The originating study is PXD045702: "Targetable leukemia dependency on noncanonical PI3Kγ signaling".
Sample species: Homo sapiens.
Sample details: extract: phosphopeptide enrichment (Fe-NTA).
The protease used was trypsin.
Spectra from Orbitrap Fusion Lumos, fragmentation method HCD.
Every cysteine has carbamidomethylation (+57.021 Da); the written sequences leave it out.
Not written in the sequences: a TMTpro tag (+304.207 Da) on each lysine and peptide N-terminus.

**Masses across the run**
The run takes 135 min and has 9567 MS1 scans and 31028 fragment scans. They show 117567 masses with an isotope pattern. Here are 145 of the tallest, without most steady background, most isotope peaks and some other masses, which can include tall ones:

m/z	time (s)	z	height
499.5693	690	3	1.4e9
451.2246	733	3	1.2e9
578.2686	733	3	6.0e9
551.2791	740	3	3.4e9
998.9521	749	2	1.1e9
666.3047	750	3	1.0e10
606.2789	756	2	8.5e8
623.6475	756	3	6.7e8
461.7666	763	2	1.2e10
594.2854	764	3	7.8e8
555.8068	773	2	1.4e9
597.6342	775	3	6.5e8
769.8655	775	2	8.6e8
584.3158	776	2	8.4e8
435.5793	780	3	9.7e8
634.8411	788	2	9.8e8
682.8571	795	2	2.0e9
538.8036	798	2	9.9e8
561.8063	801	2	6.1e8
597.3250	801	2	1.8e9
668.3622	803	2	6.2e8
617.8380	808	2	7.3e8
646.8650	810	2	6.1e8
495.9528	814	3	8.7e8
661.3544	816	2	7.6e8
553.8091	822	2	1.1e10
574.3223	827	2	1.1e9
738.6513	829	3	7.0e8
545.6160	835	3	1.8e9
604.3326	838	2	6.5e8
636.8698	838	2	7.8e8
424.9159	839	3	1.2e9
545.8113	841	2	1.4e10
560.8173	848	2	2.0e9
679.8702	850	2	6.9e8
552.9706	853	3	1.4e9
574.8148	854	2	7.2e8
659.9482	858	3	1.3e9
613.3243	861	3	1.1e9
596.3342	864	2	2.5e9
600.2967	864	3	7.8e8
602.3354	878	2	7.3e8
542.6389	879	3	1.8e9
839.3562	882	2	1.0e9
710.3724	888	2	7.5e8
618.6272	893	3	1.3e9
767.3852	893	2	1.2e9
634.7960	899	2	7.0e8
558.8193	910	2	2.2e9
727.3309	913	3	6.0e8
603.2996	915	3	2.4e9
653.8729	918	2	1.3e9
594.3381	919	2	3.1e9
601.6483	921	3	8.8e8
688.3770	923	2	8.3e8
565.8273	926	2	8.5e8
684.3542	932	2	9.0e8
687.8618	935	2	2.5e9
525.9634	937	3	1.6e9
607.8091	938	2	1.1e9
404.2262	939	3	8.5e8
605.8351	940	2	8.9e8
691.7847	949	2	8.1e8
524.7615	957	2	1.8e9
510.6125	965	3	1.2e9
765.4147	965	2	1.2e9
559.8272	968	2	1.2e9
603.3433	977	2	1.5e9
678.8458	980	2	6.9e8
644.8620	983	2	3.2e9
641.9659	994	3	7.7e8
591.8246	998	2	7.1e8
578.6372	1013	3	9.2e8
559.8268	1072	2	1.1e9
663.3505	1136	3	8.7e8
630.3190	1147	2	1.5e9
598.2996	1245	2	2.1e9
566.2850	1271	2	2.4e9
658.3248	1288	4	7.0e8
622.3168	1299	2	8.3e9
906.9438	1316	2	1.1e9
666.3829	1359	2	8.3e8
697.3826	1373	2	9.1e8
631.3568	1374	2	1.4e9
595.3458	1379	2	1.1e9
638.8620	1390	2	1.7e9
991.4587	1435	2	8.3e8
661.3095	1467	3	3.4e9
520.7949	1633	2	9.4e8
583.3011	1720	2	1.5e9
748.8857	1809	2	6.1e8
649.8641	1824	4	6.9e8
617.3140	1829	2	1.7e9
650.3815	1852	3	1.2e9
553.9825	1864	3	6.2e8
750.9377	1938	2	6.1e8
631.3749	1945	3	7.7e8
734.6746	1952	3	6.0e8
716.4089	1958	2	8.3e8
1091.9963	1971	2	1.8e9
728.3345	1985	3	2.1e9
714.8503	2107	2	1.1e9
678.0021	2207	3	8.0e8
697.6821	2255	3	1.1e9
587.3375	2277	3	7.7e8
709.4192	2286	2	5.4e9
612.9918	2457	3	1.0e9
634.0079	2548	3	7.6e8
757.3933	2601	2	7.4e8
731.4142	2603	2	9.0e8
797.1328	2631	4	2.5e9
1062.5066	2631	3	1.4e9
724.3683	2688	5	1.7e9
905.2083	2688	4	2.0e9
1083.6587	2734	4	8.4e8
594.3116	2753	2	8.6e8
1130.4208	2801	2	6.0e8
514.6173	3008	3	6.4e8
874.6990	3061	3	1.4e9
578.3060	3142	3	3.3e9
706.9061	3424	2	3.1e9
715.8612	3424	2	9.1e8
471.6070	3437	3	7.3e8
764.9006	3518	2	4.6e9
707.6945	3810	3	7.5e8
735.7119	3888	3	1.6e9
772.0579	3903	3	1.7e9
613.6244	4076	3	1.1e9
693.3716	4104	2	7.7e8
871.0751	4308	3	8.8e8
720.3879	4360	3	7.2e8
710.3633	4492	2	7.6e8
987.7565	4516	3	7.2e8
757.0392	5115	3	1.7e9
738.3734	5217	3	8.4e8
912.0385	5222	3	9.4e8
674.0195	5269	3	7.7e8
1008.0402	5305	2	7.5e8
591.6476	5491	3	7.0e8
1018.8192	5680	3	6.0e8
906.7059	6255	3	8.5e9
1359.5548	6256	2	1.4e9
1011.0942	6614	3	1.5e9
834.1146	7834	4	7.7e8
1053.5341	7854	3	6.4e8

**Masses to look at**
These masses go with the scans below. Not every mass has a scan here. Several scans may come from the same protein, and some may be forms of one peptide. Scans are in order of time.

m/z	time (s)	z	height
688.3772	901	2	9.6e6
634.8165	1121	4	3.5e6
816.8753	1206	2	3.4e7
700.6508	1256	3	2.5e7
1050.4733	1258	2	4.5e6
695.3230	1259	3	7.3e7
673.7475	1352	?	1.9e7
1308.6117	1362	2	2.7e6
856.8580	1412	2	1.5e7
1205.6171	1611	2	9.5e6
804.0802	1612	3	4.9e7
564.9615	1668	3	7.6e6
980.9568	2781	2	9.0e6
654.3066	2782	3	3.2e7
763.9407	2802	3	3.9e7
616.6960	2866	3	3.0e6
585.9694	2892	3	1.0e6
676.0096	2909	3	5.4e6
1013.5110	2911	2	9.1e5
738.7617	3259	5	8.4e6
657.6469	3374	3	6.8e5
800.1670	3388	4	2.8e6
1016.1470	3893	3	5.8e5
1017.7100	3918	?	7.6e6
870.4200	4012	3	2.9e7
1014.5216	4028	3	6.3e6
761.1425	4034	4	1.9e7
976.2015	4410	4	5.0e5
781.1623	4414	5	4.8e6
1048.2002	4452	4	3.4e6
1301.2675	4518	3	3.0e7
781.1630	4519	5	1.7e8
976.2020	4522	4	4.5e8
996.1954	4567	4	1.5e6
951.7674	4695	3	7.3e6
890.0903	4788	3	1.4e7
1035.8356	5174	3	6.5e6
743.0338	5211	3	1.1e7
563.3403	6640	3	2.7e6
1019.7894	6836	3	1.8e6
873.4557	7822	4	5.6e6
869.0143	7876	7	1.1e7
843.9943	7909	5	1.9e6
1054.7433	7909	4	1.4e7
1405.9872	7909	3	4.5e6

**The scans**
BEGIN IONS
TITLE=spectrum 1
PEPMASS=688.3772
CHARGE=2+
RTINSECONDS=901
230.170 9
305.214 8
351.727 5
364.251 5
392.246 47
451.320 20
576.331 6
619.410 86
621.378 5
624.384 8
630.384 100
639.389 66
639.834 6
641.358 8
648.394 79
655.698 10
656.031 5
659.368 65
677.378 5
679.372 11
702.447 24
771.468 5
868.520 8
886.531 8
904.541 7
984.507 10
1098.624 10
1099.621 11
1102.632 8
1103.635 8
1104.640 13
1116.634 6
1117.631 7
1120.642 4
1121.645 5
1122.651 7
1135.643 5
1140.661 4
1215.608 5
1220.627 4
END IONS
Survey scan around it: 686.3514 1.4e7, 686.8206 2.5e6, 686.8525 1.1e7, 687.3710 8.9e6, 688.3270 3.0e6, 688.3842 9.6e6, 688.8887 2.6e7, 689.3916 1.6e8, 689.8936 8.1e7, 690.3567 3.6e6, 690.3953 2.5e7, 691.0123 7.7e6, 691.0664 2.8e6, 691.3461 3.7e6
Identified fragments: [(451.320, "y1+"), (619.410, "y3+"), (984.507, "y6+"), (392.246, "b1+"), (576.331, "b3+"), (702.447, "y4-H3PO4+"), (351.727, "y4-H3PO4++"), (886.531, "y6-H3PO4+"), (659.368, "b4-H3PO4+"), (364.251, "a1+"), (639.389, "parent-H3PO4++"), (679.372, "parent-H2O++"), (305.214, "cleaved tag")]
Peptide: SPST(+79.97)PAK
Estimated probability: 98%
Protein: Myb-binding protein 1A (MYBBP1A, Q9BQG0)

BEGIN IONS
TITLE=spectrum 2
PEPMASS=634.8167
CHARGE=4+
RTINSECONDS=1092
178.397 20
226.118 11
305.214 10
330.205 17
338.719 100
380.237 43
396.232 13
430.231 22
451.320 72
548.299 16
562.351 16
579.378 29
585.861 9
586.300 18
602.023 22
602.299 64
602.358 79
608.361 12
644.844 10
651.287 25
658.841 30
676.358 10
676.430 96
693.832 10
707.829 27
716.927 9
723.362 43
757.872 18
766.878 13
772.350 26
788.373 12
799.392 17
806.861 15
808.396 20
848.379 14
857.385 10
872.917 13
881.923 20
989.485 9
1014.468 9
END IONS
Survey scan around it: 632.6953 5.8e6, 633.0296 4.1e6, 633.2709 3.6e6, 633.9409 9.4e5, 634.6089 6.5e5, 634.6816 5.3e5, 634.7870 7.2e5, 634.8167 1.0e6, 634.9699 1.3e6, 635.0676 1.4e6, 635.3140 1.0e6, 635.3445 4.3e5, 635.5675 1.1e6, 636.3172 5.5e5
Identified fragments: [(451.320, "y1+"), (579.378, "y2+"), (676.430, "y3+"), (338.719, "y3++"), (651.287, "b9++"), (707.829, "b10++"), (772.350, "b11++"), (562.351, "y2-NH3+"), (330.205, "y3-NH3++"), (602.299, "b9-H3PO4++"), (658.841, "b10-H3PO4++"), (723.362, "b11-H3PO4++"), (766.878, "b12-H3PO4++"), (806.861, "b12-H2O++"), (857.385, "b13-H2O++"), (881.923, "b14-H3PO4++"), (226.118, "int(PQ)"), (305.214, "cleaved tag")]
Peptide: SRPTSEGS(+79.97)DIESTEPQK
Estimated probability: 40%
Alternatives: SRPTS(+79.97)EGSDIESTEPQK 25%; S(+79.97)RPTSEGSDIESTEPQK 15%; SRPT(+79.97)SEGSDIESTEPQK 5%
Protein: La-related protein 7 (LARP7, Q4G0J3)

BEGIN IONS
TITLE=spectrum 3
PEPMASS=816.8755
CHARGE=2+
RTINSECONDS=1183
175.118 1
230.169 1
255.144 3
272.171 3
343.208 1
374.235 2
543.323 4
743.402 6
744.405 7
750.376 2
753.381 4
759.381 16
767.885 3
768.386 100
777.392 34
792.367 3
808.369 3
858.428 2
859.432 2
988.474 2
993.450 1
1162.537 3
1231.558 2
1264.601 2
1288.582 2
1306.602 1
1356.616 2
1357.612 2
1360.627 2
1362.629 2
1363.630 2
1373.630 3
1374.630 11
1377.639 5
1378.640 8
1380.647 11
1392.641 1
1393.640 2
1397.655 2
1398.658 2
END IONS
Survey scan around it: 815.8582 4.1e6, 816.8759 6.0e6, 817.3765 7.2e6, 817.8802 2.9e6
Identified fragments: [(175.118, "y1+"), (272.171, "y2+"), (343.208, "y3+"), (543.323, "y5+"), (743.402, "y7+"), (858.428, "y8+"), (255.144, "y2-NH3+"), (792.367, "b5-H3PO4+"), (767.885, "parent-H3PO4++")]
Peptide: S(+79.97)SSEDAESLAPR
Estimated probability: 65%
Alternatives: SSS(+79.97)EDAESLAPR 15%; SS(+79.97)SEDAESLAPR 10%
Protein: La-related protein 7 (LARP7, Q4G0J3)

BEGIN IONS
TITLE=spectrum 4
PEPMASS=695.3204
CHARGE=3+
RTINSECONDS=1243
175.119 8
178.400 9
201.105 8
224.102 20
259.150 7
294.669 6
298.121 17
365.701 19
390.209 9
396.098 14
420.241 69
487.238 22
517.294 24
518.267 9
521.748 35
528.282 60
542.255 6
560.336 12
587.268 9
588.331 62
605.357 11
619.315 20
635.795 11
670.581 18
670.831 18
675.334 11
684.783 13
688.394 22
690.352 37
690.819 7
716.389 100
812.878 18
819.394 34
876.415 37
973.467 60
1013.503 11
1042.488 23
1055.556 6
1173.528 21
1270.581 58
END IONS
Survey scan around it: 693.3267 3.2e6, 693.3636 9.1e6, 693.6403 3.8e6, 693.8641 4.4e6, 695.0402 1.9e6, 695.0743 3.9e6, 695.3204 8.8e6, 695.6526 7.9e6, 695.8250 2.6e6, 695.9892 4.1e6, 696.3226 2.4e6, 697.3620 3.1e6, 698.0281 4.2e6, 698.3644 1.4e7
Identified fragments: [(175.119, "y1+"), (390.209, "y4+"), (518.267, "y5+"), (619.315, "y6+"), (690.352, "y7+"), (819.394, "y8+"), (876.415, "y9+"), (973.467, "y10+"), (487.238, "y10++"), (684.783, "y13++"), (420.241, "b1+"), (517.294, "b2+"), (588.331, "b3+"), (716.389, "b4+"), (1042.488, "y11-H3PO4+"), (521.748, "y11-H3PO4++"), (1173.528, "y12-H3PO4+"), (587.268, "y12-H3PO4++"), (1270.581, "y13-H3PO4+"), (635.795, "y13-H3PO4++"), (1013.503, "b7-H3PO4+"), (560.336, "a3+"), (688.394, "a4+"), (396.098, "int(PMS(+79.97))")]
Peptide: DPAQPMS(+79.97)PGEATQSGAR
Estimated probability: 99%
Protein: Myb-binding protein 1A (MYBBP1A, Q9BQG0)

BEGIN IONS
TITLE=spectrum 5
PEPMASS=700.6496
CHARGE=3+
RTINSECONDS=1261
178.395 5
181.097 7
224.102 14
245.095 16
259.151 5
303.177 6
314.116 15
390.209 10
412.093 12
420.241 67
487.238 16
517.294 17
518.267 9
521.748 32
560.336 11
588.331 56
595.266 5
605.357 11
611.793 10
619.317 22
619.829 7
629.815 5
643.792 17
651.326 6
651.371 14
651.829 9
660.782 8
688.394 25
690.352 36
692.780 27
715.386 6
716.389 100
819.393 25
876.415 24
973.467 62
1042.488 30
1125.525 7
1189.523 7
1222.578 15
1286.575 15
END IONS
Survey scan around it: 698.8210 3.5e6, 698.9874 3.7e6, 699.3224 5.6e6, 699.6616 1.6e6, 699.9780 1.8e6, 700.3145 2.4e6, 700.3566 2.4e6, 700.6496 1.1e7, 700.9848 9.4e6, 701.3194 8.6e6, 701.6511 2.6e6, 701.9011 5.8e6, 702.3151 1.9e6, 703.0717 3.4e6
Against scan 4, the neutral mass is about 15.99 Da heavier. The peaks in common include that scan's y4+, y5+, y6+, y7+, y8+, y9+, y10+ and y10++. Shifted by that mass, divided by the ion's charge: that scan's y13++ to 692.780.
Identified fragments: [(303.177, "y3+"), (390.209, "y4+"), (518.267, "y5+"), (619.317, "y6+"), (690.352, "y7+"), (819.393, "y8+"), (876.415, "y9+"), (973.467, "y10+"), (487.238, "y10++"), (692.780, "y13++"), (420.241, "b1+"), (517.294, "b2+"), (588.331, "b3+"), (716.389, "b4+"), (1042.488, "y11-H3PO4+"), (521.748, "y11-H3PO4++"), (1189.523, "y12-H3PO4+"), (595.266, "y12-H3PO4++"), (1286.575, "y13-H3PO4+"), (643.792, "y13-H3PO4++"), (660.782, "y13-CH4SO++"), (560.336, "a3+"), (688.394, "a4+"), (245.095, "int(PM(+15.99))"), (412.093, "int(PM(+15.99)S(+79.97))")]
Peptide: DPAQPM(+15.99)S(+79.97)PGEATQSGAR
Estimated probability: 99%
Protein: Myb-binding protein 1A (MYBBP1A, Q9BQG0)

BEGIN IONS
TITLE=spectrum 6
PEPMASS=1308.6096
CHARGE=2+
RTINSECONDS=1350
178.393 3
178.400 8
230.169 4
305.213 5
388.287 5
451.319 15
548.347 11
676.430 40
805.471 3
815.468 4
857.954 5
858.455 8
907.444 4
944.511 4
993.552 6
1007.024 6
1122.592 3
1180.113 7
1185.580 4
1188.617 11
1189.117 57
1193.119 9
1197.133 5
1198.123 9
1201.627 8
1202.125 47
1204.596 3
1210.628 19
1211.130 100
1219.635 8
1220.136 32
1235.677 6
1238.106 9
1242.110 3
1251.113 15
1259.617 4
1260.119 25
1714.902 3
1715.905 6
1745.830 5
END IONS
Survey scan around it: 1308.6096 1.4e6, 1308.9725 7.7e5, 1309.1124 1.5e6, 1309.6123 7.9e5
Identified fragments: [(451.319, "y1+"), (676.430, "y3+"), (805.471, "y4+"), (993.552, "y6+"), (1122.592, "y7+"), (1235.677, "y8+"), (548.347, "b2+"), (815.468, "b5-H3PO4+"), (944.511, "b6-H3PO4+"), (1259.617, "parent-H3PO4++"), (305.213, "cleaved tag")]
Peptide: SRPTS(+79.97)EGS(+79.97)DIESTEPQK
Estimated probability: 70%
Alternatives: SRPT(+79.97)SEGS(+79.97)DIESTEPQK 25%; S(+79.97)RPTSEGS(+79.97)DIESTEPQK 5%
Protein: La-related protein 7 (LARP7, Q4G0J3)

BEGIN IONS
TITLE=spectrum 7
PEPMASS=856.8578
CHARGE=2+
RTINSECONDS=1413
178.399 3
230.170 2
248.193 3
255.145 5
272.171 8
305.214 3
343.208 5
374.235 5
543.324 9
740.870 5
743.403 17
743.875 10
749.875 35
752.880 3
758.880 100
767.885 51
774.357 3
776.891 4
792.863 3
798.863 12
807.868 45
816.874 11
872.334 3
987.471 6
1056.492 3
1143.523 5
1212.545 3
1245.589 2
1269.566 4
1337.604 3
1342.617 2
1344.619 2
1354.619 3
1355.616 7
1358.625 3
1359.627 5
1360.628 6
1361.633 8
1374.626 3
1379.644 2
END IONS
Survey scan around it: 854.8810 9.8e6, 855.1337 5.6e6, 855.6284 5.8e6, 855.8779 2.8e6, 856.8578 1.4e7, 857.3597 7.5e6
Identified fragments: [(272.171, "y2+"), (343.208, "y3+"), (543.324, "y5+"), (743.403, "y7+"), (987.471, "y9+"), (255.145, "y2-NH3+"), (1056.492, "y10-H3PO4+"), (1143.523, "y11-H3PO4+"), (872.334, "b5-H3PO4+"), (807.868, "parent-H3PO4++"), (305.214, "cleaved tag")]
Peptide: S(+79.97)SS(+79.97)EDAESLAPR
Estimated probability: 75%
Alternatives: S(+79.97)S(+79.97)SEDAESLAPR 20%
Protein: La-related protein 7 (LARP7, Q4G0J3)

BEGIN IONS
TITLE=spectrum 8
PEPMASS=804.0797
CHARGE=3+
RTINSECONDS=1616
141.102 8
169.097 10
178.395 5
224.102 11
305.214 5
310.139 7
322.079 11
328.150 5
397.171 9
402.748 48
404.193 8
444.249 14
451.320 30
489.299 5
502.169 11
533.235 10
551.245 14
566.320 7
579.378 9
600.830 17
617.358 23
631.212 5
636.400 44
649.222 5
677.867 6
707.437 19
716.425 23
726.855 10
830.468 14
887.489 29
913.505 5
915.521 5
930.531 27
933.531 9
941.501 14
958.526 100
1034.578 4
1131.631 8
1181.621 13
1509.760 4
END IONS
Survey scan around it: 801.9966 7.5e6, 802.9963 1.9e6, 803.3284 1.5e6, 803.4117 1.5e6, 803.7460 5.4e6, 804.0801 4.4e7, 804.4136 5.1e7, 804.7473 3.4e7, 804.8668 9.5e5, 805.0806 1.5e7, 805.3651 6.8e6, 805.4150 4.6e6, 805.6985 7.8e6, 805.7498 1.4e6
Identified fragments: [(451.320, "y1+"), (579.378, "y2+"), (636.400, "y3+"), (707.437, "y4+"), (402.748, "y5++"), (933.531, "y6+"), (1034.578, "y7+"), (1131.631, "y8+"), (566.320, "y8++"), (726.855, "y11++"), (489.299, "b2+"), (617.358, "b3+"), (716.425, "b4+"), (830.468, "b5+"), (887.489, "b6+"), (958.526, "b7+"), (915.521, "y6-H2O+"), (600.830, "y9-H3PO4++"), (677.867, "y11-H3PO4++"), (941.501, "b7-NH3+"), (1181.621, "b10-H3PO4+"), (930.531, "a7+"), (141.102, "int(AP-CO)"), (169.097, "int(AP)"), (310.139, "int(PTE-H2O)"), (322.079, "int(PGS(+79.97))"), (328.150, "int(PTE)"), (649.222, "int(PGS(+79.97)PTE)"), (305.214, "cleaved tag")]
Peptide: PSQVNGAPGS(+79.97)PTEPAGQK
Estimated probability: 99%
Protein: Myb-binding protein 1A (MYBBP1A, Q9BQG0)

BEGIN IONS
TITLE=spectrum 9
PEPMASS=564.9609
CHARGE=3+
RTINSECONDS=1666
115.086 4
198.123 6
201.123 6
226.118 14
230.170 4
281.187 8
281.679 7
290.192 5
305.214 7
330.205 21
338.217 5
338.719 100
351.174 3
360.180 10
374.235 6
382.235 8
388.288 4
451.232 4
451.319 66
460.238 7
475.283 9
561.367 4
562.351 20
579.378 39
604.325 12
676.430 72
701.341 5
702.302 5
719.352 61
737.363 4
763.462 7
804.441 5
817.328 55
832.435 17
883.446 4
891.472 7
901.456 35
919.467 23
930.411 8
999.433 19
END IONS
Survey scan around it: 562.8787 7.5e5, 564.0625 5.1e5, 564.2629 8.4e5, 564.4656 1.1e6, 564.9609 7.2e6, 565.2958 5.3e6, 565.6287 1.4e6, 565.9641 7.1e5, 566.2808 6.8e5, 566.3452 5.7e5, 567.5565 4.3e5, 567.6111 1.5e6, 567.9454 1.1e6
Identified fragments: [(451.319, "y1+"), (579.378, "y2+"), (290.192, "y2++"), (676.430, "y3+"), (338.719, "y3++"), (763.462, "y4+"), (382.235, "y4++"), (702.302, "b3+"), (817.328, "b4+"), (930.411, "b5+"), (561.367, "y2-H2O+"), (562.351, "y2-NH3+"), (281.679, "y2-NH3++"), (330.205, "y3-NH3++"), (475.283, "b2-H3PO4+"), (604.325, "b3-H3PO4+"), (719.352, "b4-H3PO4+"), (832.435, "b5-H3PO4+"), (919.467, "b6-H3PO4+"), (999.433, "b6-H2O+"), (198.123, "int(PQ-CO)"), (201.123, "int(LS)"), (226.118, "int(PQ)"), (305.214, "cleaved tag")]
Peptide: S(+79.97)TEDLSPQK
Estimated probability: 80%
Alternatives: ST(+79.97)EDLSPQK 15%
Protein: Erbin (ERBIN, Q96RT1)

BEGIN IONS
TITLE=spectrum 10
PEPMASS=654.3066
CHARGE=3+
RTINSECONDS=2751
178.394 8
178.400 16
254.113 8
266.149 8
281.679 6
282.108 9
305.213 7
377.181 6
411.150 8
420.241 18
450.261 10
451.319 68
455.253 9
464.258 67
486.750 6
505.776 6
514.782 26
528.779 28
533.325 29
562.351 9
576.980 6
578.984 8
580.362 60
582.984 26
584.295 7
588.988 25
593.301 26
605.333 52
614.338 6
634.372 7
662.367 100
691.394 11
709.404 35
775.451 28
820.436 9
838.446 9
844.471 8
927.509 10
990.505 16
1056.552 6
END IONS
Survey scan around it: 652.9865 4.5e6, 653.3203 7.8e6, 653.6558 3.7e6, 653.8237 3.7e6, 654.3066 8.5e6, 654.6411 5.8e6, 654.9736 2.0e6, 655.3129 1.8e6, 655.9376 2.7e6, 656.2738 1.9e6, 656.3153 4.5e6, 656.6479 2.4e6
Identified fragments: [(451.319, "y1+"), (580.362, "y2+"), (709.404, "y3+"), (838.446, "y4+"), (420.241, "b1+"), (533.325, "b2+"), (662.367, "b3+"), (775.451, "b4+"), (562.351, "y2-H2O+"), (281.679, "y2-H2O++"), (691.394, "y3-H2O+"), (820.436, "y4-H2O+"), (844.471, "b5-H3PO4+"), (634.372, "a3+"), (305.213, "cleaved tag")]
Peptide: DIEIS(+79.97)T(+79.97)EEEK
Estimated probability: 99%
Protein: La-related protein 7 (LARP7, Q4G0J3)

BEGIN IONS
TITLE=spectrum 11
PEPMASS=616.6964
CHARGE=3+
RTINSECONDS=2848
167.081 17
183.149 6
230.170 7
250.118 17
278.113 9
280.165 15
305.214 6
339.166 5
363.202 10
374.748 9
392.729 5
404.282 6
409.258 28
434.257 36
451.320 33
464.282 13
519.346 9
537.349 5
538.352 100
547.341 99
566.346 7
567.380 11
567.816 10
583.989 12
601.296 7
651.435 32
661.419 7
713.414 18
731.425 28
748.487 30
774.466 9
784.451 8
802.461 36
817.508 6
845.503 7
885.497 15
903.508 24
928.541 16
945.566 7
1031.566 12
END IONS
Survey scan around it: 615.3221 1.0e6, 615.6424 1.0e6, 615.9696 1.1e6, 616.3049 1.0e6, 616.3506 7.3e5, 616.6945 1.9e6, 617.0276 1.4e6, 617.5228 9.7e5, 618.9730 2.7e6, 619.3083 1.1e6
Identified fragments: [(451.320, "y1+"), (538.352, "y2+"), (651.435, "y3+"), (748.487, "y4+"), (374.748, "y4++"), (817.508, "y5+"), (409.258, "y5++"), (945.566, "y6+"), (434.257, "b1+"), (547.341, "b2+"), (731.425, "b4+"), (802.461, "b5+"), (903.508, "b6+"), (1031.566, "b7+"), (928.541, "y6-NH3+"), (464.282, "y6-H2O++"), (713.414, "b4-H2O+"), (784.451, "b5-H2O+"), (885.497, "b6-H2O+"), (519.346, "a2+"), (774.466, "a5+"), (167.081, "int(S(-18.01)P)"), (280.165, "int(S(-18.01)PI)"), (305.214, "cleaved tag")]
Peptide: EIPSATQS(-18.01)PISK
Estimated probability: 90%
Protein: Myb-binding protein 1A (MYBBP1A, Q9BQG0)

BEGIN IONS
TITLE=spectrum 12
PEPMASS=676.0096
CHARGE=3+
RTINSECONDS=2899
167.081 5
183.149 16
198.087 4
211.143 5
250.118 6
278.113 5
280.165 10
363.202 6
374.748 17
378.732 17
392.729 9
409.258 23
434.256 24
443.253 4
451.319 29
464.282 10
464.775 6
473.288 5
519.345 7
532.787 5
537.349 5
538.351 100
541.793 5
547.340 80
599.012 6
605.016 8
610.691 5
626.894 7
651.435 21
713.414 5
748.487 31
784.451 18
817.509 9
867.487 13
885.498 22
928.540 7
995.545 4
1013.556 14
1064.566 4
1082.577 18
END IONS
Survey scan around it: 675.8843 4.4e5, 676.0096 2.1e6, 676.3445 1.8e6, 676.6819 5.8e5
Compared with scan 11, the neutral mass is about 177.94 Da heavier. Recurring here: that scan's b1+, b2+, y1+, y2+, y3+, y4+ and y4++.
Identified fragments: [(451.319, "y1+"), (538.351, "y2+"), (651.435, "y3+"), (748.487, "y4+"), (374.748, "y4++"), (434.256, "b1+"), (547.340, "b2+"), (817.509, "y5-H3PO4+"), (409.258, "y5-H3PO4++"), (473.288, "y6-H3PO4++"), (713.414, "b4-H3PO4+"), (784.451, "b5-H3PO4+"), (885.498, "b6-H3PO4+"), (1013.556, "b7-H3PO4+"), (519.345, "a2+"), (183.149, "int(IP-CO)"), (211.143, "int(IP)")]
Peptide: EIPS(+79.97)ATQS(+79.97)PISK
Estimated probability: 95%
Protein: Myb-binding protein 1A (MYBBP1A, Q9BQG0)

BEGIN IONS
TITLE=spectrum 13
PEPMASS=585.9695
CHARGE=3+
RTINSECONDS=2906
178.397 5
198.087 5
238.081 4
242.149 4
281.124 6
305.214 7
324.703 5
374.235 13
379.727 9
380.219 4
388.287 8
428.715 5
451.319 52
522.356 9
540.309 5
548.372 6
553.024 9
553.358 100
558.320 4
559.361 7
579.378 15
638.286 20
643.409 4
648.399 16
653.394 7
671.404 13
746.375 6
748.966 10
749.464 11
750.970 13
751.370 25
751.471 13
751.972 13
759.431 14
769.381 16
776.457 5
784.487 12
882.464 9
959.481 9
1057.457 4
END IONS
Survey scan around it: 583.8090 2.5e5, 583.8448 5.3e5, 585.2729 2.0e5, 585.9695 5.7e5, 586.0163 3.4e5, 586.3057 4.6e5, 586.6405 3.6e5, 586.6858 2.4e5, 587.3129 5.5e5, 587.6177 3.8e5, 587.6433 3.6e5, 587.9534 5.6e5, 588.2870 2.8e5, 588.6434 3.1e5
Identified fragments: [(451.319, "y1+"), (522.356, "y2+"), (579.378, "y3+"), (746.375, "y4+"), (769.381, "b4+"), (882.464, "b5+"), (648.399, "y4-H3PO4+"), (324.703, "y4-H3PO4++"), (776.457, "y5-H3PO4+"), (428.715, "y5-H2O++"), (558.320, "b3-H3PO4+"), (638.286, "b3-H2O+"), (671.404, "b4-H3PO4+"), (751.370, "b4-H2O+"), (784.487, "b5-H3PO4+"), (242.149, "int(LQ)"), (305.214, "cleaved tag")]
Peptide: S(+79.97)PSLLQS(+79.97)GAK
Estimated probability: 99%
Protein: Myb-binding protein 1A (MYBBP1A, Q9BQG0)

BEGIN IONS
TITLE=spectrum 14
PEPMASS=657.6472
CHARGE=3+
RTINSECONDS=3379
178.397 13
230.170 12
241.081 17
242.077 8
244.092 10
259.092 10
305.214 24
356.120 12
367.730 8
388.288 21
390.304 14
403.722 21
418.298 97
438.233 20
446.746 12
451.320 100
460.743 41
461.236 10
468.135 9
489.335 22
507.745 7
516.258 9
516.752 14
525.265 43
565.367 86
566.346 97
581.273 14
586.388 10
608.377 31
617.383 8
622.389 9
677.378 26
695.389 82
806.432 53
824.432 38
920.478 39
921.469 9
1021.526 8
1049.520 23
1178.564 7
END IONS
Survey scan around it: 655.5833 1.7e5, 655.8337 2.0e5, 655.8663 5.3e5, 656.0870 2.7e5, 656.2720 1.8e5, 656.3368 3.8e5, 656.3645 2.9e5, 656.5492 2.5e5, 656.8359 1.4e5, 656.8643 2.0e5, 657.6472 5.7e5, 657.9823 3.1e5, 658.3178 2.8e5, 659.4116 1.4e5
Identified fragments: [(451.320, "y1+"), (566.346, "y2+"), (695.389, "y3+"), (824.432, "y4+"), (418.298, "b1+"), (565.367, "b2+"), (622.389, "b3+"), (677.378, "y3-H2O+"), (806.432, "b5-H3PO4+"), (920.478, "b6-H3PO4+"), (1049.520, "b7-H3PO4+"), (1178.564, "b8-H3PO4+"), (390.304, "a1+"), (241.081, "int(EE-H2O)"), (244.092, "int(NE)"), (259.092, "int(EE)"), (305.214, "cleaved tag")]
Peptide: LFGS(+79.97)DNEEEDK
Estimated probability: 99%
Protein: Elongation factor 1-delta (EEF1D, P29692)

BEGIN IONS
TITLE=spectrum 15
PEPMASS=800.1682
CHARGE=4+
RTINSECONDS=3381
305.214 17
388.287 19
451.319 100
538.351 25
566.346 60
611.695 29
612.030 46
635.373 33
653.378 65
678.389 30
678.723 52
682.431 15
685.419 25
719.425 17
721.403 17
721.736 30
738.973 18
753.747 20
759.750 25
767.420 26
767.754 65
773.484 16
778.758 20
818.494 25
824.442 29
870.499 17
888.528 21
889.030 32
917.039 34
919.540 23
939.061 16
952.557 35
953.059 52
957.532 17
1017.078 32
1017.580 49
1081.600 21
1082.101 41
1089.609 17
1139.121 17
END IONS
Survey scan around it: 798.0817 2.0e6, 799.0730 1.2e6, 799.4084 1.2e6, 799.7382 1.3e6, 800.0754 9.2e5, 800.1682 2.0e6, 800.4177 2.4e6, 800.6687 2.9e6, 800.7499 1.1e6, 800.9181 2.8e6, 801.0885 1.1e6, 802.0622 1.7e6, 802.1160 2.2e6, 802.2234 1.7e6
Identified fragments: [(451.319, "y1+"), (566.346, "y2+"), (653.378, "y3+"), (767.420, "y4+"), (824.442, "y5+"), (682.431, "b6++"), (738.973, "b7++"), (635.373, "y3-H2O+"), (773.484, "b8-H3PO4++"), (888.528, "b10-H3PO4++"), (917.039, "b11-H3PO4++"), (952.557, "b12-H3PO4++"), (1017.078, "b13-H3PO4++"), (1081.600, "b14-H3PO4++"), (305.214, "cleaved tag"), (889.030, "b10-H3PO4++ iso1"), (953.059, "b12-H3PO4++ iso1"), (1017.580, "b13-H3PO4++ iso1"), (1082.101, "b14-H3PO4++ iso1")]
Peptide: RKLEEVLS(+79.97)TEGAEENGNSDK
Estimated probability: 90%
Alternatives: RKLEEVLST(+79.97)EGAEENGNSDK 5%
Protein: Protein phosphatase 1G (PPM1G, O15355)

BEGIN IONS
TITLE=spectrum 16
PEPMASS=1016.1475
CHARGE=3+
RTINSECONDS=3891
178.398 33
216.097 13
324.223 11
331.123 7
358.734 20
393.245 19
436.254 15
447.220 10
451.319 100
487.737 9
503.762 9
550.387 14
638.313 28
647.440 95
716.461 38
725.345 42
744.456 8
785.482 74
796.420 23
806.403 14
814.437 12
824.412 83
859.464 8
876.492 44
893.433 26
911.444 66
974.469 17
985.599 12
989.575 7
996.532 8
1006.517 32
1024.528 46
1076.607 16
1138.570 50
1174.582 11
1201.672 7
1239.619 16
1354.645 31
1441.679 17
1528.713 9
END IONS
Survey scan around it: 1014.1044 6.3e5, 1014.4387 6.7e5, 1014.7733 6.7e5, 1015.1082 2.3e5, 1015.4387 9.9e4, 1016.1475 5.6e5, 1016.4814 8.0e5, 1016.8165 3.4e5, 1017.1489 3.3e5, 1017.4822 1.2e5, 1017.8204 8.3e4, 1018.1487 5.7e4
Identified fragments: [(451.319, "y1+"), (550.387, "y2+"), (647.440, "y3+"), (324.223, "y3++"), (814.437, "y4+"), (974.469, "y5+"), (487.737, "y5++"), (1174.582, "y7+"), (436.254, "b1+"), (638.313, "b3+"), (725.345, "b4+"), (824.412, "b5+"), (911.444, "b6+"), (1024.528, "b7+"), (1138.570, "b8+"), (1239.619, "b9+"), (1354.645, "b10+"), (1441.679, "b11+"), (1528.713, "b12+"), (716.461, "y4-H3PO4+"), (796.420, "y4-H2O+"), (358.734, "y4-H3PO4++"), (876.492, "y5-H3PO4+"), (989.575, "y6-H3PO4+"), (1076.607, "y7-H3PO4+"), (806.403, "b5-H2O+"), (893.433, "b6-H2O+"), (1006.517, "b7-H2O+"), (996.532, "a7+"), (216.097, "int(NT)"), (331.123, "int(NTD)")]
Peptide: MSDSVSLNTDSSQDTSLCS(+79.97)PVK
Estimated probability: 99%
Protein: Erbin (ERBIN, Q96RT1)

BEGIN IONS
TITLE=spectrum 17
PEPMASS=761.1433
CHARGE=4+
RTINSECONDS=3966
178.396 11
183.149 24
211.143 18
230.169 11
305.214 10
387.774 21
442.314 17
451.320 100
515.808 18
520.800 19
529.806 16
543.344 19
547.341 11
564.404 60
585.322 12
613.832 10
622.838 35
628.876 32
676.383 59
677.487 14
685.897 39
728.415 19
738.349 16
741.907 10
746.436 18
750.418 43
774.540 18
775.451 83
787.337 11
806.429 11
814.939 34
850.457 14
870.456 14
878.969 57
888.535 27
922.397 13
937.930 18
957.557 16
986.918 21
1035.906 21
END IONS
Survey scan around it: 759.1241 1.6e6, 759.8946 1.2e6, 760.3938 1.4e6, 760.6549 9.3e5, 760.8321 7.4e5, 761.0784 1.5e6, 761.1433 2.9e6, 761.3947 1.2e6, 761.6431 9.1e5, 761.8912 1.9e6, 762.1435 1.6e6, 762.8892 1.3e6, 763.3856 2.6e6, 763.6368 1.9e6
Identified fragments: [(451.320, "y1+"), (442.314, "y2++"), (543.344, "y4++"), (628.876, "y6++"), (685.897, "y7++"), (750.418, "y8++"), (814.939, "y9++"), (850.457, "y10++"), (878.969, "y11++"), (547.341, "b2+"), (676.383, "b3+"), (775.451, "b4+"), (888.535, "b5+"), (741.907, "y8-NH3++"), (806.429, "y9-NH3++"), (870.456, "y11-NH3++"), (957.557, "b6-H3PO4+"), (305.214, "cleaved tag")]
Peptide: LEEVLS(+79.97)TEGAEENGNSDKK
Estimated probability: 85%
Alternatives: LEEVLST(+79.97)EGAEENGNSDKK 10%
Protein: Protein phosphatase 1G (PPM1G, O15355)

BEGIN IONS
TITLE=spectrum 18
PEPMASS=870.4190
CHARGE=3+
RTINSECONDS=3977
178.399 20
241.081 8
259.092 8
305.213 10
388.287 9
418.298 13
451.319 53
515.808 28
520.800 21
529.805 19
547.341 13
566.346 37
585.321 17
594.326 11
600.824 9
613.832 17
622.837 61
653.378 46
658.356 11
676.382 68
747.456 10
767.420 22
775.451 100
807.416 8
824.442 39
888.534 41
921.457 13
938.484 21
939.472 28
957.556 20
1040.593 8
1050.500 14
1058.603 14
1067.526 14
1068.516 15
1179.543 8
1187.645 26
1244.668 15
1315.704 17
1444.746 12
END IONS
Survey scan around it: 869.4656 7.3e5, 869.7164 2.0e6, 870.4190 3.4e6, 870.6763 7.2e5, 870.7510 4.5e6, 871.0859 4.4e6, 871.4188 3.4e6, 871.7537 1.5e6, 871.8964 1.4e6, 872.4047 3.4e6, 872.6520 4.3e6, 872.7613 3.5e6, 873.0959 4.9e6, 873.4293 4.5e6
Relative to scan 17, the neutral mass is about 432.31 Da lighter. Recurring here: scan 17's b2+, b3+, b4+, b5+ and y1+.
Identified fragments: [(451.319, "y1+"), (566.346, "y2+"), (653.378, "y3+"), (767.420, "y4+"), (824.442, "y5+"), (938.484, "y6+"), (1067.526, "y7+"), (418.298, "b1+"), (547.341, "b2+"), (676.382, "b3+"), (775.451, "b4+"), (888.534, "b5+"), (807.416, "y5-NH3+"), (921.457, "y6-NH3+"), (1050.500, "y7-NH3+"), (1179.543, "y8-NH3+"), (957.556, "b6-H3PO4+"), (1058.603, "b7-H3PO4+"), (1187.645, "b8-H3PO4+"), (1244.668, "b9-H3PO4+"), (1315.704, "b10-H3PO4+"), (1444.746, "b11-H3PO4+"), (747.456, "a4+"), (241.081, "int(EE-H2O)"), (259.092, "int(EE)"), (305.213, "cleaved tag")]
Peptide: LEEVLS(+79.97)TEGAEENGNSDK
Estimated probability: 75%
Alternatives: LEEVLST(+79.97)EGAEENGNSDK 25%
Protein: Protein phosphatase 1G (PPM1G, O15355)

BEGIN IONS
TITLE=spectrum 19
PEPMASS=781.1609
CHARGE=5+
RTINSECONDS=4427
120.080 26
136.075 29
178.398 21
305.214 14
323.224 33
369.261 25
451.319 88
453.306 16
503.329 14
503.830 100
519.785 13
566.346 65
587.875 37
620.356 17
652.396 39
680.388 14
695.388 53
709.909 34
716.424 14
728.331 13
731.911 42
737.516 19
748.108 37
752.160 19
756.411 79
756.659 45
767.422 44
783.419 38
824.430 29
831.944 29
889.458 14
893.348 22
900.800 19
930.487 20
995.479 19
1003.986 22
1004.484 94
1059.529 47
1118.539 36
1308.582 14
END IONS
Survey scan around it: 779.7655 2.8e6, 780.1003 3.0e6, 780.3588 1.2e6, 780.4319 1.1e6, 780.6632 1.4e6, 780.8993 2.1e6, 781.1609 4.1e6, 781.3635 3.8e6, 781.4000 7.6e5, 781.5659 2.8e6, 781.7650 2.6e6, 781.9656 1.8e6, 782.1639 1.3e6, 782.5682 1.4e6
Against scan 14, the neutral mass is about 1930.85 Da heavier. The peaks in common include that scan's y1+, y2+, y3+ and y4+.
Identified fragments: [(451.319, "y1+"), (566.346, "y2+"), (695.388, "y3+"), (824.430, "y4+"), (737.516, "b1+"), (369.261, "b1++"), (453.306, "b3++"), (503.830, "b4++"), (587.875, "b6++"), (652.396, "b7++"), (709.909, "b8++"), (767.422, "b9++"), (831.944, "b10++"), (889.458, "b11++"), (1004.484, "b13++"), (1118.539, "b15++"), (1308.582, "y9-H3PO4+"), (728.331, "y10-H3PO4++"), (995.479, "b13-H2O++"), (120.080, "immonium F"), (305.214, "cleaved tag")]
Peptide: KPATPAEDDEDDDIDLFGS(+79.97)DNEEEDK
Estimated probability: 99%
Protein: Elongation factor 1-delta (EEF1D, P29692)

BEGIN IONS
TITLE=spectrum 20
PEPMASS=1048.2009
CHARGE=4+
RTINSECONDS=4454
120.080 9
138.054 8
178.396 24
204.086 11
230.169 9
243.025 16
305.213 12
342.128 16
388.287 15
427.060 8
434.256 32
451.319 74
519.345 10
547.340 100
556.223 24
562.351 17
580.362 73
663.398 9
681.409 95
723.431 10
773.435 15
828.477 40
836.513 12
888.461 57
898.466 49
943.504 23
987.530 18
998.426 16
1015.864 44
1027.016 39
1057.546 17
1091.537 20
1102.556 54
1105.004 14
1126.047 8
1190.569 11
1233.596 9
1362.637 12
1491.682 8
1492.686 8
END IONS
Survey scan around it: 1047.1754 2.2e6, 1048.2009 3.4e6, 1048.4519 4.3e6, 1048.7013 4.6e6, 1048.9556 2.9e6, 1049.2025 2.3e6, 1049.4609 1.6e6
Identified fragments: [(451.319, "y1+"), (580.362, "y2+"), (681.409, "y3+"), (828.477, "y4+"), (943.504, "y5+"), (1057.546, "y6+"), (434.256, "b1+"), (547.340, "b2+"), (773.435, "b4+"), (888.461, "b5+"), (987.530, "b6+"), (1102.556, "b7+"), (1233.596, "b8+"), (1362.637, "b9+"), (1491.682, "b10+"), (1027.016, "b12++"), (1091.537, "b13++"), (562.351, "y2-H2O+"), (663.398, "y3-H2O+"), (1126.047, "b14-H3PO4++"), (1190.569, "b15-H3PO4++"), (519.345, "a2+"), (342.128, "int(PED)"), (556.223, "int(PEDVD)"), (120.080, "immonium F"), (305.213, "cleaved tag"), (1492.686, "b10+ iso1")]
Peptide: EIPEDVDMEEEKES(+79.97)EDS(+79.97)DEENDFTEK
Estimated probability: 99%
Protein: WD repeat-containing protein 75 (WDR75, Q8IWA0)

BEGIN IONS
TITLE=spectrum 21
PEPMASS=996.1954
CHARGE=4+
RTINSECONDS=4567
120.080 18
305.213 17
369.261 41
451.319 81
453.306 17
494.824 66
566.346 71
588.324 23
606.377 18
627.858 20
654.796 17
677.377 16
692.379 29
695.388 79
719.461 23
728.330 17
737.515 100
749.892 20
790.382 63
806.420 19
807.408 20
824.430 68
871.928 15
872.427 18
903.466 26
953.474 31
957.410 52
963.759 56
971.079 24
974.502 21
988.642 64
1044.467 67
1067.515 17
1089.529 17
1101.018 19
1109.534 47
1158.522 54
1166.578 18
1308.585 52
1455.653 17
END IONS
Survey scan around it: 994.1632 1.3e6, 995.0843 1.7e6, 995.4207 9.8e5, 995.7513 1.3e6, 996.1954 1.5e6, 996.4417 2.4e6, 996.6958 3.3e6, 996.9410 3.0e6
Compared with scan 19, this peptide measures about 79.98 Da heavier. Shared peaks include scan 19's b1+, b1++, b3++, y1+, y2+, y3+ and y4+. Moved by the same mass, divided by the ion's charge: that scan's b6++ to 627.858, b7++ to 692.379, b8++ to 749.892, b9++ to 807.408, b10++ to 871.928.
Identified fragments: [(451.319, "y1+"), (566.346, "y2+"), (695.388, "y3+"), (824.430, "y4+"), (953.474, "y5+"), (1067.515, "y6+"), (737.515, "b1+"), (369.261, "b1++"), (453.306, "b3++"), (627.858, "b6++"), (692.379, "b7++"), (749.892, "b8++"), (807.408, "b9++"), (871.928, "b10++"), (1044.467, "b13++"), (1101.018, "b14++"), (1158.522, "b15++"), (677.377, "y3-H2O+"), (806.420, "y4-H2O+"), (1308.585, "y9-H3PO4+"), (654.796, "y9-H3PO4++"), (1455.653, "y10-H3PO4+"), (728.330, "y10-H3PO4++"), (988.642, "b4-H3PO4+"), (494.824, "b4-H3PO4++"), (1109.534, "b15-H3PO4++"), (120.080, "immonium F"), (305.213, "cleaved tag"), (872.427, "b10++ iso1")]
Peptide: KPAT(+79.97)PAEDDEDDDIDLFGS(+79.97)DNEEEDK
Estimated probability: 99%
Protein: Elongation factor 1-delta (EEF1D, P29692)

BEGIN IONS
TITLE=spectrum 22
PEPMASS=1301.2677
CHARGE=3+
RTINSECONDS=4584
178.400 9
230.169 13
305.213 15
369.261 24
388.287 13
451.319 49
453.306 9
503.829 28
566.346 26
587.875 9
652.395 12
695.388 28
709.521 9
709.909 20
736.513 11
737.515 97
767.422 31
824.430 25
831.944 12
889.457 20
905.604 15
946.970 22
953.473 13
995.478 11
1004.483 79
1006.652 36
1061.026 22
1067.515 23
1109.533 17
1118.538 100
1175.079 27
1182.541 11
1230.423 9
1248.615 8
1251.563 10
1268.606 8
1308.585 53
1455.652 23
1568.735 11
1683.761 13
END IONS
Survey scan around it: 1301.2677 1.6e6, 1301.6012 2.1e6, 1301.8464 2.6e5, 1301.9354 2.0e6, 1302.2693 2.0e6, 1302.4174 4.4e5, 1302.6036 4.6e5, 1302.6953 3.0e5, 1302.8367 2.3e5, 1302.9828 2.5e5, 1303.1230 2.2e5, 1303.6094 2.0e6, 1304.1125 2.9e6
Same neutral mass as scan 19, at another charge, but 3 min later. Recurring here: scan 19's b10++, b11++, b13++, b15++, y1+, y2+, y3+ and y4+.
Identified fragments: [(451.319, "y1+"), (566.346, "y2+"), (695.388, "y3+"), (824.430, "y4+"), (953.473, "y5+"), (1067.515, "y6+"), (1182.541, "y7+"), (737.515, "b1+"), (369.261, "b1++"), (905.604, "b3+"), (453.306, "b3++"), (1006.652, "b4+"), (503.829, "b4++"), (587.875, "b6++"), (652.395, "b7++"), (709.909, "b8++"), (767.422, "b9++"), (831.944, "b10++"), (889.457, "b11++"), (946.970, "b12++"), (1004.483, "b13++"), (1061.026, "b14++"), (1118.538, "b15++"), (1175.079, "b16++"), (1248.615, "b17++"), (1251.563, "y8-H3PO4+"), (1308.585, "y9-H3PO4+"), (1455.652, "y10-H3PO4+"), (1568.735, "y11-H3PO4+"), (1683.761, "y12-H3PO4+"), (995.478, "b13-H2O++"), (1109.533, "b15-H2O++"), (709.521, "a1+"), (1268.606, "parent-H3PO4+++"), (305.213, "cleaved tag")]
Peptide: KPATPAEDDEDDDIDLFGS(+79.97)DNEEEDK
Estimated probability: 99%
Protein: Elongation factor 1-delta (EEF1D, P29692)

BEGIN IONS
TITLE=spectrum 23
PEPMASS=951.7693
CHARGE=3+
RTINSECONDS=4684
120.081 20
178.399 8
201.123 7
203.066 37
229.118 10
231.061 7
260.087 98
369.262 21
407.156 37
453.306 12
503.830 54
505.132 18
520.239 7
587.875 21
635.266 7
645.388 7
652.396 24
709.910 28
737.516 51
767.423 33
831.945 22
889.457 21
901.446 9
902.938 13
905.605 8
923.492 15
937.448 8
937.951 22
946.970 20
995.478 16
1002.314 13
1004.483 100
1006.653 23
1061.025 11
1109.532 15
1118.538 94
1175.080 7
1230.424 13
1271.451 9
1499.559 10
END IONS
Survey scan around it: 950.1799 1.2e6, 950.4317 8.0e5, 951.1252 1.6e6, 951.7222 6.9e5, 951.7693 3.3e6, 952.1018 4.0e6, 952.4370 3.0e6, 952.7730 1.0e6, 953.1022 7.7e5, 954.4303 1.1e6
Relative to scan 19, this peptide measures about 1048.48 Da lighter. Recurring here: scan 19's b6++, b7++, b8++, b9++, b10++, b11++, b13++ and b15++.
Identified fragments: [(505.132, "y4+"), (737.516, "b1+"), (369.262, "b1++"), (905.605, "b3+"), (453.306, "b3++"), (1006.653, "b4+"), (503.830, "b4++"), (587.875, "b6++"), (652.396, "b7++"), (709.910, "b8++"), (767.423, "b9++"), (831.945, "b10++"), (889.457, "b11++"), (946.970, "b12++"), (1004.483, "b13++"), (1061.025, "b14++"), (1118.538, "b15++"), (1175.080, "b16++"), (203.066, "y2-H3PO4+"), (260.087, "y3-H3PO4+"), (407.156, "y4-H3PO4+"), (520.239, "y5-H3PO4+"), (635.266, "y6-H3PO4+"), (995.478, "b13-H2O++"), (1109.532, "b15-H2O++"), (201.123, "int(DI-CO)"), (229.118, "int(DI)"), (231.061, "int(DD)"), (120.081, "immonium F")]
Peptide: KPATPAEDDEDDDIDLFGS(+79.97)D
Estimated probability: 99%
Protein: Elongation factor 1-delta (EEF1D, P29692)

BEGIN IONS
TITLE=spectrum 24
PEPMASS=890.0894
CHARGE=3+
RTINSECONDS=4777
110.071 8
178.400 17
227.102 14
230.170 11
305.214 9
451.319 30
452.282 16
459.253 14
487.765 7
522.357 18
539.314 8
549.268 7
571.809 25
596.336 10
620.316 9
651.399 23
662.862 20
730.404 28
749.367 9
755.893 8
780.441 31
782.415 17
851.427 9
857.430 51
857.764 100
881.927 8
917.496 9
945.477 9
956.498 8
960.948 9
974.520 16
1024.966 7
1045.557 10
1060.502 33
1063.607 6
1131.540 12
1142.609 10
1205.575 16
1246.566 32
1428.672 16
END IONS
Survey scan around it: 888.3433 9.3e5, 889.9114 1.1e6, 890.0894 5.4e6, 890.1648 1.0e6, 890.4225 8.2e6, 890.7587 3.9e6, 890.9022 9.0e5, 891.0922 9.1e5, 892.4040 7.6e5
Identified fragments: [(451.319, "y1+"), (522.357, "y2+"), (651.399, "y3+"), (780.441, "y4+"), (917.496, "y5+"), (459.253, "y5++"), (974.520, "y6+"), (487.765, "y6++"), (1045.557, "y7+"), (1142.609, "y8+"), (571.809, "y8++"), (452.282, "b1+"), (539.314, "b2+"), (596.336, "b3+"), (782.415, "b4+"), (945.477, "b5+"), (1060.502, "b6+"), (1131.540, "b7+"), (1246.566, "b8+"), (662.862, "y10-H3PO4++"), (755.893, "y12-H3PO4++"), (1428.672, "b10-H3PO4+"), (1024.966, "b16-H3PO4++"), (857.430, "parent-H3PO4+++"), (110.071, "immonium H"), (305.214, "cleaved tag"), (857.764, "parent-H3PO4+++ iso1")]
Peptide: FSGWYDADLS(+79.97)PAGHEEAK
Estimated probability: 99%
Protein: Phosphoglycerate mutase 1 (PGAM1, P18669)

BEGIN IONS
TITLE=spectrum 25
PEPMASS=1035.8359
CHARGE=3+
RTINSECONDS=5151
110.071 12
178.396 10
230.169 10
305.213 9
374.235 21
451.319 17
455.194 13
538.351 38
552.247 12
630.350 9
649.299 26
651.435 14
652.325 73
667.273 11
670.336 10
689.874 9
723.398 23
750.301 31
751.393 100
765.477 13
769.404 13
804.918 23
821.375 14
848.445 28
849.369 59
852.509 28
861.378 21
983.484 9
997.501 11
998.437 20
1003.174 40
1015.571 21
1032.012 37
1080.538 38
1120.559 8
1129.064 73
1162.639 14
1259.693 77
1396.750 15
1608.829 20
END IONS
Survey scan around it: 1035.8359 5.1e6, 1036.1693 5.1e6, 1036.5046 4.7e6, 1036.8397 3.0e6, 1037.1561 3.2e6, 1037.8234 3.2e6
Identified fragments: [(451.319, "y1+"), (538.351, "y2+"), (651.435, "y3+"), (765.477, "y4+"), (852.509, "y5+"), (1015.571, "y6+"), (1162.639, "y7+"), (1259.693, "y8+"), (630.350, "y8++"), (1396.750, "y9+"), (1608.829, "y11+"), (804.918, "y11++"), (983.484, "y14++"), (1032.012, "y15++"), (1080.538, "y16++"), (1129.064, "y17++"), (750.301, "b3+"), (849.369, "b4+"), (374.235, "y4-H2O++"), (689.874, "y9-H2O++"), (1120.559, "y17-NH3++"), (652.325, "b3-H3PO4+"), (751.393, "b4-H3PO4+"), (848.445, "b5-H3PO4+"), (821.375, "a4+"), (1003.174, "parent-H3PO4+++"), (455.194, "int(PPME)"), (552.247, "int(PPPME)"), (649.299, "int(PPPPME)"), (667.273, "int(PPMEPD)"), (110.071, "immonium H"), (305.213, "cleaved tag")]
Peptide: S(+79.97)YDVPPPPMEPDHPFYSNISK
Estimated probability: 99%
Protein: Phosphoglycerate mutase 1 (PGAM1, P18669) (or a close relative)

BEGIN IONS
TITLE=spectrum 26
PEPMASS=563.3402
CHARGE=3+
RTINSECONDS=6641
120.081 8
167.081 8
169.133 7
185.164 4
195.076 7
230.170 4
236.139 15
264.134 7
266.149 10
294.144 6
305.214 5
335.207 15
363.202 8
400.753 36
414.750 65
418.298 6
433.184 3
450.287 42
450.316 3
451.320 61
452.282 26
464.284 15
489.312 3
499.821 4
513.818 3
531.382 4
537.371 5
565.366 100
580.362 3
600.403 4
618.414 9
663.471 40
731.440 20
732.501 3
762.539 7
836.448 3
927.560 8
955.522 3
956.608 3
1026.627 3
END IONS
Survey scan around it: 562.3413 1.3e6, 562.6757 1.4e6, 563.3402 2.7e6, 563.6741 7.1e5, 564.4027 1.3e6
Identified fragments: [(451.320, "y1+"), (663.471, "y3+"), (762.539, "y4+"), (452.282, "b1+"), (565.366, "b2+"), (731.440, "b4-H3PO4+"), (927.560, "b6-H3PO4+"), (1026.627, "b7-H3PO4+"), (537.371, "a2+"), (120.081, "immonium F"), (305.214, "cleaved tag")]
Peptide: FLPS(+79.97)PVVIK
Estimated probability: 99%
Protein: Cullin-3 (CUL3, Q13618)

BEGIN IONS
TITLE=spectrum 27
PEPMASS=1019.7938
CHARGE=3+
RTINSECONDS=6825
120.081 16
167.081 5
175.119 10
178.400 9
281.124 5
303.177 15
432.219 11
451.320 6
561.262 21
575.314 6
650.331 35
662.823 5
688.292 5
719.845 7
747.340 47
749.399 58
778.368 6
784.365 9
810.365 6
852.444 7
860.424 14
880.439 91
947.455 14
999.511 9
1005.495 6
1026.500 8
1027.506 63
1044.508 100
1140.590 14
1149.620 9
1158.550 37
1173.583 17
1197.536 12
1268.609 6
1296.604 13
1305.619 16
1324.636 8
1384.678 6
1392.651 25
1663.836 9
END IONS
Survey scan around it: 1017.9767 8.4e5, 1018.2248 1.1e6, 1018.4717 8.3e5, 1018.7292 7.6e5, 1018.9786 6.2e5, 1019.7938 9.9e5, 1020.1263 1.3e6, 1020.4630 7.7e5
Identified fragments: [(175.119, "y1+"), (303.177, "y2+"), (432.219, "y3+"), (561.262, "y4+"), (747.340, "y5+"), (860.424, "y6+"), (947.455, "y7+"), (1044.508, "y8+"), (1158.550, "y9+"), (1305.619, "y10+"), (1392.651, "y11+"), (650.331, "b3+"), (749.399, "b4+"), (880.439, "b5+"), (1027.506, "b6+"), (1140.590, "b7+"), (1026.500, "y8-H2O+"), (1324.636, "b9-H3PO4+"), (852.444, "a5+"), (999.511, "a6+"), (120.081, "immonium F")]
Peptide: TEDVMFIS(+79.97)DNESFNPSLWEEQR
Estimated probability: 90%
Protein: Erbin (ERBIN, Q96RT1)

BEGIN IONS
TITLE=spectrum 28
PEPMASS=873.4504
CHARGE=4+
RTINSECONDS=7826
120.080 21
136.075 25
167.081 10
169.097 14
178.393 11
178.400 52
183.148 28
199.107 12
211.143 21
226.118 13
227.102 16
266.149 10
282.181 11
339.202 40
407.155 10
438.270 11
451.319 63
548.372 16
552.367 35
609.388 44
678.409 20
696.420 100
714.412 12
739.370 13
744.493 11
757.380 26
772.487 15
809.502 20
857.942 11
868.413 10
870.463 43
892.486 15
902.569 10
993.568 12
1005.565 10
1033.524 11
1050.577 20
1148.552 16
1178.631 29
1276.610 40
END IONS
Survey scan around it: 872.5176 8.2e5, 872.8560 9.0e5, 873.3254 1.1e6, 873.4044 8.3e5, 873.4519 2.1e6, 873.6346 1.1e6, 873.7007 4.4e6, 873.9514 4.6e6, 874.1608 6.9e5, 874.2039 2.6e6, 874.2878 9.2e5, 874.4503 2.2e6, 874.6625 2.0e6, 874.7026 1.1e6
Identified fragments: [(451.319, "y1+"), (552.367, "y2+"), (609.388, "y3+"), (696.420, "y4+"), (809.502, "y5+"), (757.380, "b4+"), (870.463, "b5+"), (1033.524, "b6+"), (1148.552, "b7+"), (1276.610, "b8+"), (678.409, "y4-H2O+"), (739.370, "b4-H2O+"), (772.487, "b5-H3PO4+"), (1050.577, "b7-H3PO4+"), (1178.631, "b8-H3PO4+"), (183.148, "int(PL-CO)"), (211.143, "int(PL)"), (226.118, "int(QP)"), (339.202, "int(QPL)"), (407.155, "int(YDQ)"), (438.270, "int(PLQV)"), (120.080, "immonium F"), (136.075, "immonium Y")]
Peptide: S(+79.97)ATLLYDQPLQVFTGSSSSSDLISGTK
Estimated probability: 65%
Alternatives: SAT(+79.97)LLYDQPLQVFTGSSSSSDLISGTK 25%
Protein: Erbin (ERBIN, Q96RT1)

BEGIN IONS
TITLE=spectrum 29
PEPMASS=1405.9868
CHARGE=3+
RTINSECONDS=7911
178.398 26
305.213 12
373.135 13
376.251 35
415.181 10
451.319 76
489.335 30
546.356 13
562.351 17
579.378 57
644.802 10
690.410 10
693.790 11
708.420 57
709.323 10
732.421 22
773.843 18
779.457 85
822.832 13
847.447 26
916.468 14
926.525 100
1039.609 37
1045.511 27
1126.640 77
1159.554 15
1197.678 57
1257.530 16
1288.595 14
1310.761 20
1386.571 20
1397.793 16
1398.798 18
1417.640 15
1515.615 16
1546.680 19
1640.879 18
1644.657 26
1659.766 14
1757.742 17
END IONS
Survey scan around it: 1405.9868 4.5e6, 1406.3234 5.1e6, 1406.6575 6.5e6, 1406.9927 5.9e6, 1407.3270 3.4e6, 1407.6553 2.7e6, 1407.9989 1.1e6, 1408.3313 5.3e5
Identified fragments: [(451.319, "y1+"), (579.378, "y2+"), (708.420, "y3+"), (779.457, "y4+"), (926.525, "y5+"), (1039.609, "y6+"), (1126.640, "y7+"), (1197.678, "y8+"), (1310.761, "y9+"), (1397.793, "y10+"), (1640.879, "y12+"), (376.251, "b1+"), (489.335, "b2+"), (546.356, "b3+"), (732.421, "b5+"), (847.447, "b6+"), (1257.530, "b9+"), (1386.571, "b10+"), (1515.615, "b11+"), (1644.657, "b12+"), (1757.742, "b13+"), (562.351, "y2-NH3+"), (690.410, "y3-H2O+"), (916.468, "b7-H3PO4+"), (1045.511, "b8-H3PO4+"), (1159.554, "b9-H3PO4+"), (1288.595, "b10-H3PO4+"), (1417.640, "b11-H3PO4+"), (1546.680, "b12-H3PO4+"), (1659.766, "b13-H3PO4+"), (373.135, "int(ENE)"), (415.181, "int(ELGD)"), (305.213, "cleaved tag"), (1398.798, "y10+ iso1")]
Peptide: ALGGEDS(+79.97)ENEEELGDEAMMALDQSLASLFAEQK
Estimated probability: 99%
Protein: Myb-binding protein 1A (MYBBP1A, Q9BQG0)

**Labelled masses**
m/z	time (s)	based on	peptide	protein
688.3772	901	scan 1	SPST(+79.97)PAK	MYBBP1A
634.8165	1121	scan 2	SRPTSEGS(+79.97)DIESTEPQK (site uncertain)	LARP7
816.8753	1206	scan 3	S(+79.97)SSEDAESLAPR (site uncertain)	LARP7
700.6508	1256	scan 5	DPAQPM(+15.99)S(+79.97)PGEATQSGAR	MYBBP1A
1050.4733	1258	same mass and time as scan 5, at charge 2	DPAQPM(+15.99)S(+79.97)PGEATQSGAR	MYBBP1A
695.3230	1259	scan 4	DPAQPMS(+79.97)PGEATQSGAR	MYBBP1A
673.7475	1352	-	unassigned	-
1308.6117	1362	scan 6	SRPTS(+79.97)EGS(+79.97)DIESTEPQK (site uncertain)	LARP7
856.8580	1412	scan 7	S(+79.97)SS(+79.97)EDAESLAPR (site uncertain)	LARP7
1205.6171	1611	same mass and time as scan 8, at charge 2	PSQVNGAPGS(+79.97)PTEPAGQK	MYBBP1A
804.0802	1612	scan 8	PSQVNGAPGS(+79.97)PTEPAGQK	MYBBP1A
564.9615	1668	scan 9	S(+79.97)TEDLSPQK (site uncertain)	ERBIN
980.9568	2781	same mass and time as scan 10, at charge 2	DIEIS(+79.97)T(+79.97)EEEK	LARP7
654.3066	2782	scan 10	DIEIS(+79.97)T(+79.97)EEEK	LARP7
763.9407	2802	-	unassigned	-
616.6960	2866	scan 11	EIPSATQS(-18.01)PISK	MYBBP1A
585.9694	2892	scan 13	S(+79.97)PSLLQS(+79.97)GAK	MYBBP1A
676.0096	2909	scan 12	EIPS(+79.97)ATQS(+79.97)PISK	MYBBP1A
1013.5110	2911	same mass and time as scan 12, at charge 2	EIPS(+79.97)ATQS(+79.97)PISK	MYBBP1A
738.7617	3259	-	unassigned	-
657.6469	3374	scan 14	LFGS(+79.97)DNEEEDK	EEF1D
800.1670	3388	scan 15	RKLEEVLS(+79.97)TEGAEENGNSDK (site uncertain)	PPM1G
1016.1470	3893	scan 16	MSDSVSLNTDSSQDTSLCS(+79.97)PVK	ERBIN
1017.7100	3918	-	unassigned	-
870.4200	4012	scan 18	LEEVLS(+79.97)TEGAEENGNSDK (site uncertain)	PPM1G
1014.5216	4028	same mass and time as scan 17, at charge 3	LEEVLS(+79.97)TEGAEENGNSDKK (site uncertain)	PPM1G
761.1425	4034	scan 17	LEEVLS(+79.97)TEGAEENGNSDKK (site uncertain)	PPM1G
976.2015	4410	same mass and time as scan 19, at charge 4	KPATPAEDDEDDDIDLFGS(+79.97)DNEEEDK	EEF1D
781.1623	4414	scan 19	KPATPAEDDEDDDIDLFGS(+79.97)DNEEEDK	EEF1D
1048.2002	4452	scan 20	EIPEDVDMEEEKES(+79.97)EDS(+79.97)DEENDFTEK	WDR75
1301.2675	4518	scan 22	KPATPAEDDEDDDIDLFGS(+79.97)DNEEEDK	EEF1D
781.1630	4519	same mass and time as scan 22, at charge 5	KPATPAEDDEDDDIDLFGS(+79.97)DNEEEDK	EEF1D
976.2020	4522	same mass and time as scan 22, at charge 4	KPATPAEDDEDDDIDLFGS(+79.97)DNEEEDK	EEF1D
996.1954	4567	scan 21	KPAT(+79.97)PAEDDEDDDIDLFGS(+79.97)DNEEEDK	EEF1D
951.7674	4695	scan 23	KPATPAEDDEDDDIDLFGS(+79.97)D	EEF1D
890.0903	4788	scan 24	FSGWYDADLS(+79.97)PAGHEEAK	PGAM1
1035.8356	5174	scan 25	S(+79.97)YDVPPPPMEPDHPFYSNISK	PGAM1 (or a close relative)
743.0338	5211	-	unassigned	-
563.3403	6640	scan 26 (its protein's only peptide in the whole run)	FLPS(+79.97)PVVIK	CUL3 (rests on one peptide)
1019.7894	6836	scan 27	TEDVMFIS(+79.97)DNESFNPSLWEEQR	ERBIN
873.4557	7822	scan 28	S(+79.97)ATLLYDQPLQVFTGSSSSSDLISGTK (site uncertain)	ERBIN
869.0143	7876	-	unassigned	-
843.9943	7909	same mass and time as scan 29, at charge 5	ALGGEDS(+79.97)ENEEELGDEAMMALDQSLASLFAEQK	MYBBP1A
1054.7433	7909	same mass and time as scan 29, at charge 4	ALGGEDS(+79.97)ENEEELGDEAMMALDQSLASLFAEQK	MYBBP1A
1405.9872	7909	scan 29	ALGGEDS(+79.97)ENEEELGDEAMMALDQSLASLFAEQK	MYBBP1A

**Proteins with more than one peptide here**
- Scans 1, 4, 5, 8, 11, 12, 13 and 29: 6 peptides of Myb-binding protein 1A (MYBBP1A, Q9BQG0). These scans cover residues 5-21, 769-801, 1156-1167, 1241-1247, 1258-1275 and 1308-1317 of its 1328 residues.
- Scans 2, 3, 6, 7 and 10: 3 peptides of La-related protein 7 (LARP7, Q4G0J3). These scans cover residues 254-270, 298-309 and 333-342 of its 582 residues.
- Scans 9, 16, 27 and 28: 4 peptides of Erbin (ERBIN, Q96RT1). These scans cover residues 433-454, 664-685, 852-860 and 915-941 of its 1412 residues.
- Scans 14, 19, 21, 22 and 23: 3 peptides of Elongation factor 1-delta (EEF1D, P29692). These scans cover residues 144-169 of its 281 residues.
- Scans 15, 17 and 18: 3 peptides of Protein phosphatase 1G (PPM1G, O15355). These scans cover residues 520-540 of its 546 residues.
- Scans 24 and 25: 2 peptides of Phosphoglycerate mutase 1 (PGAM1, P18669). These scans cover residues 22-39 and 118-138 of its 254 residues. 1 of the peptides could also come from a close relative.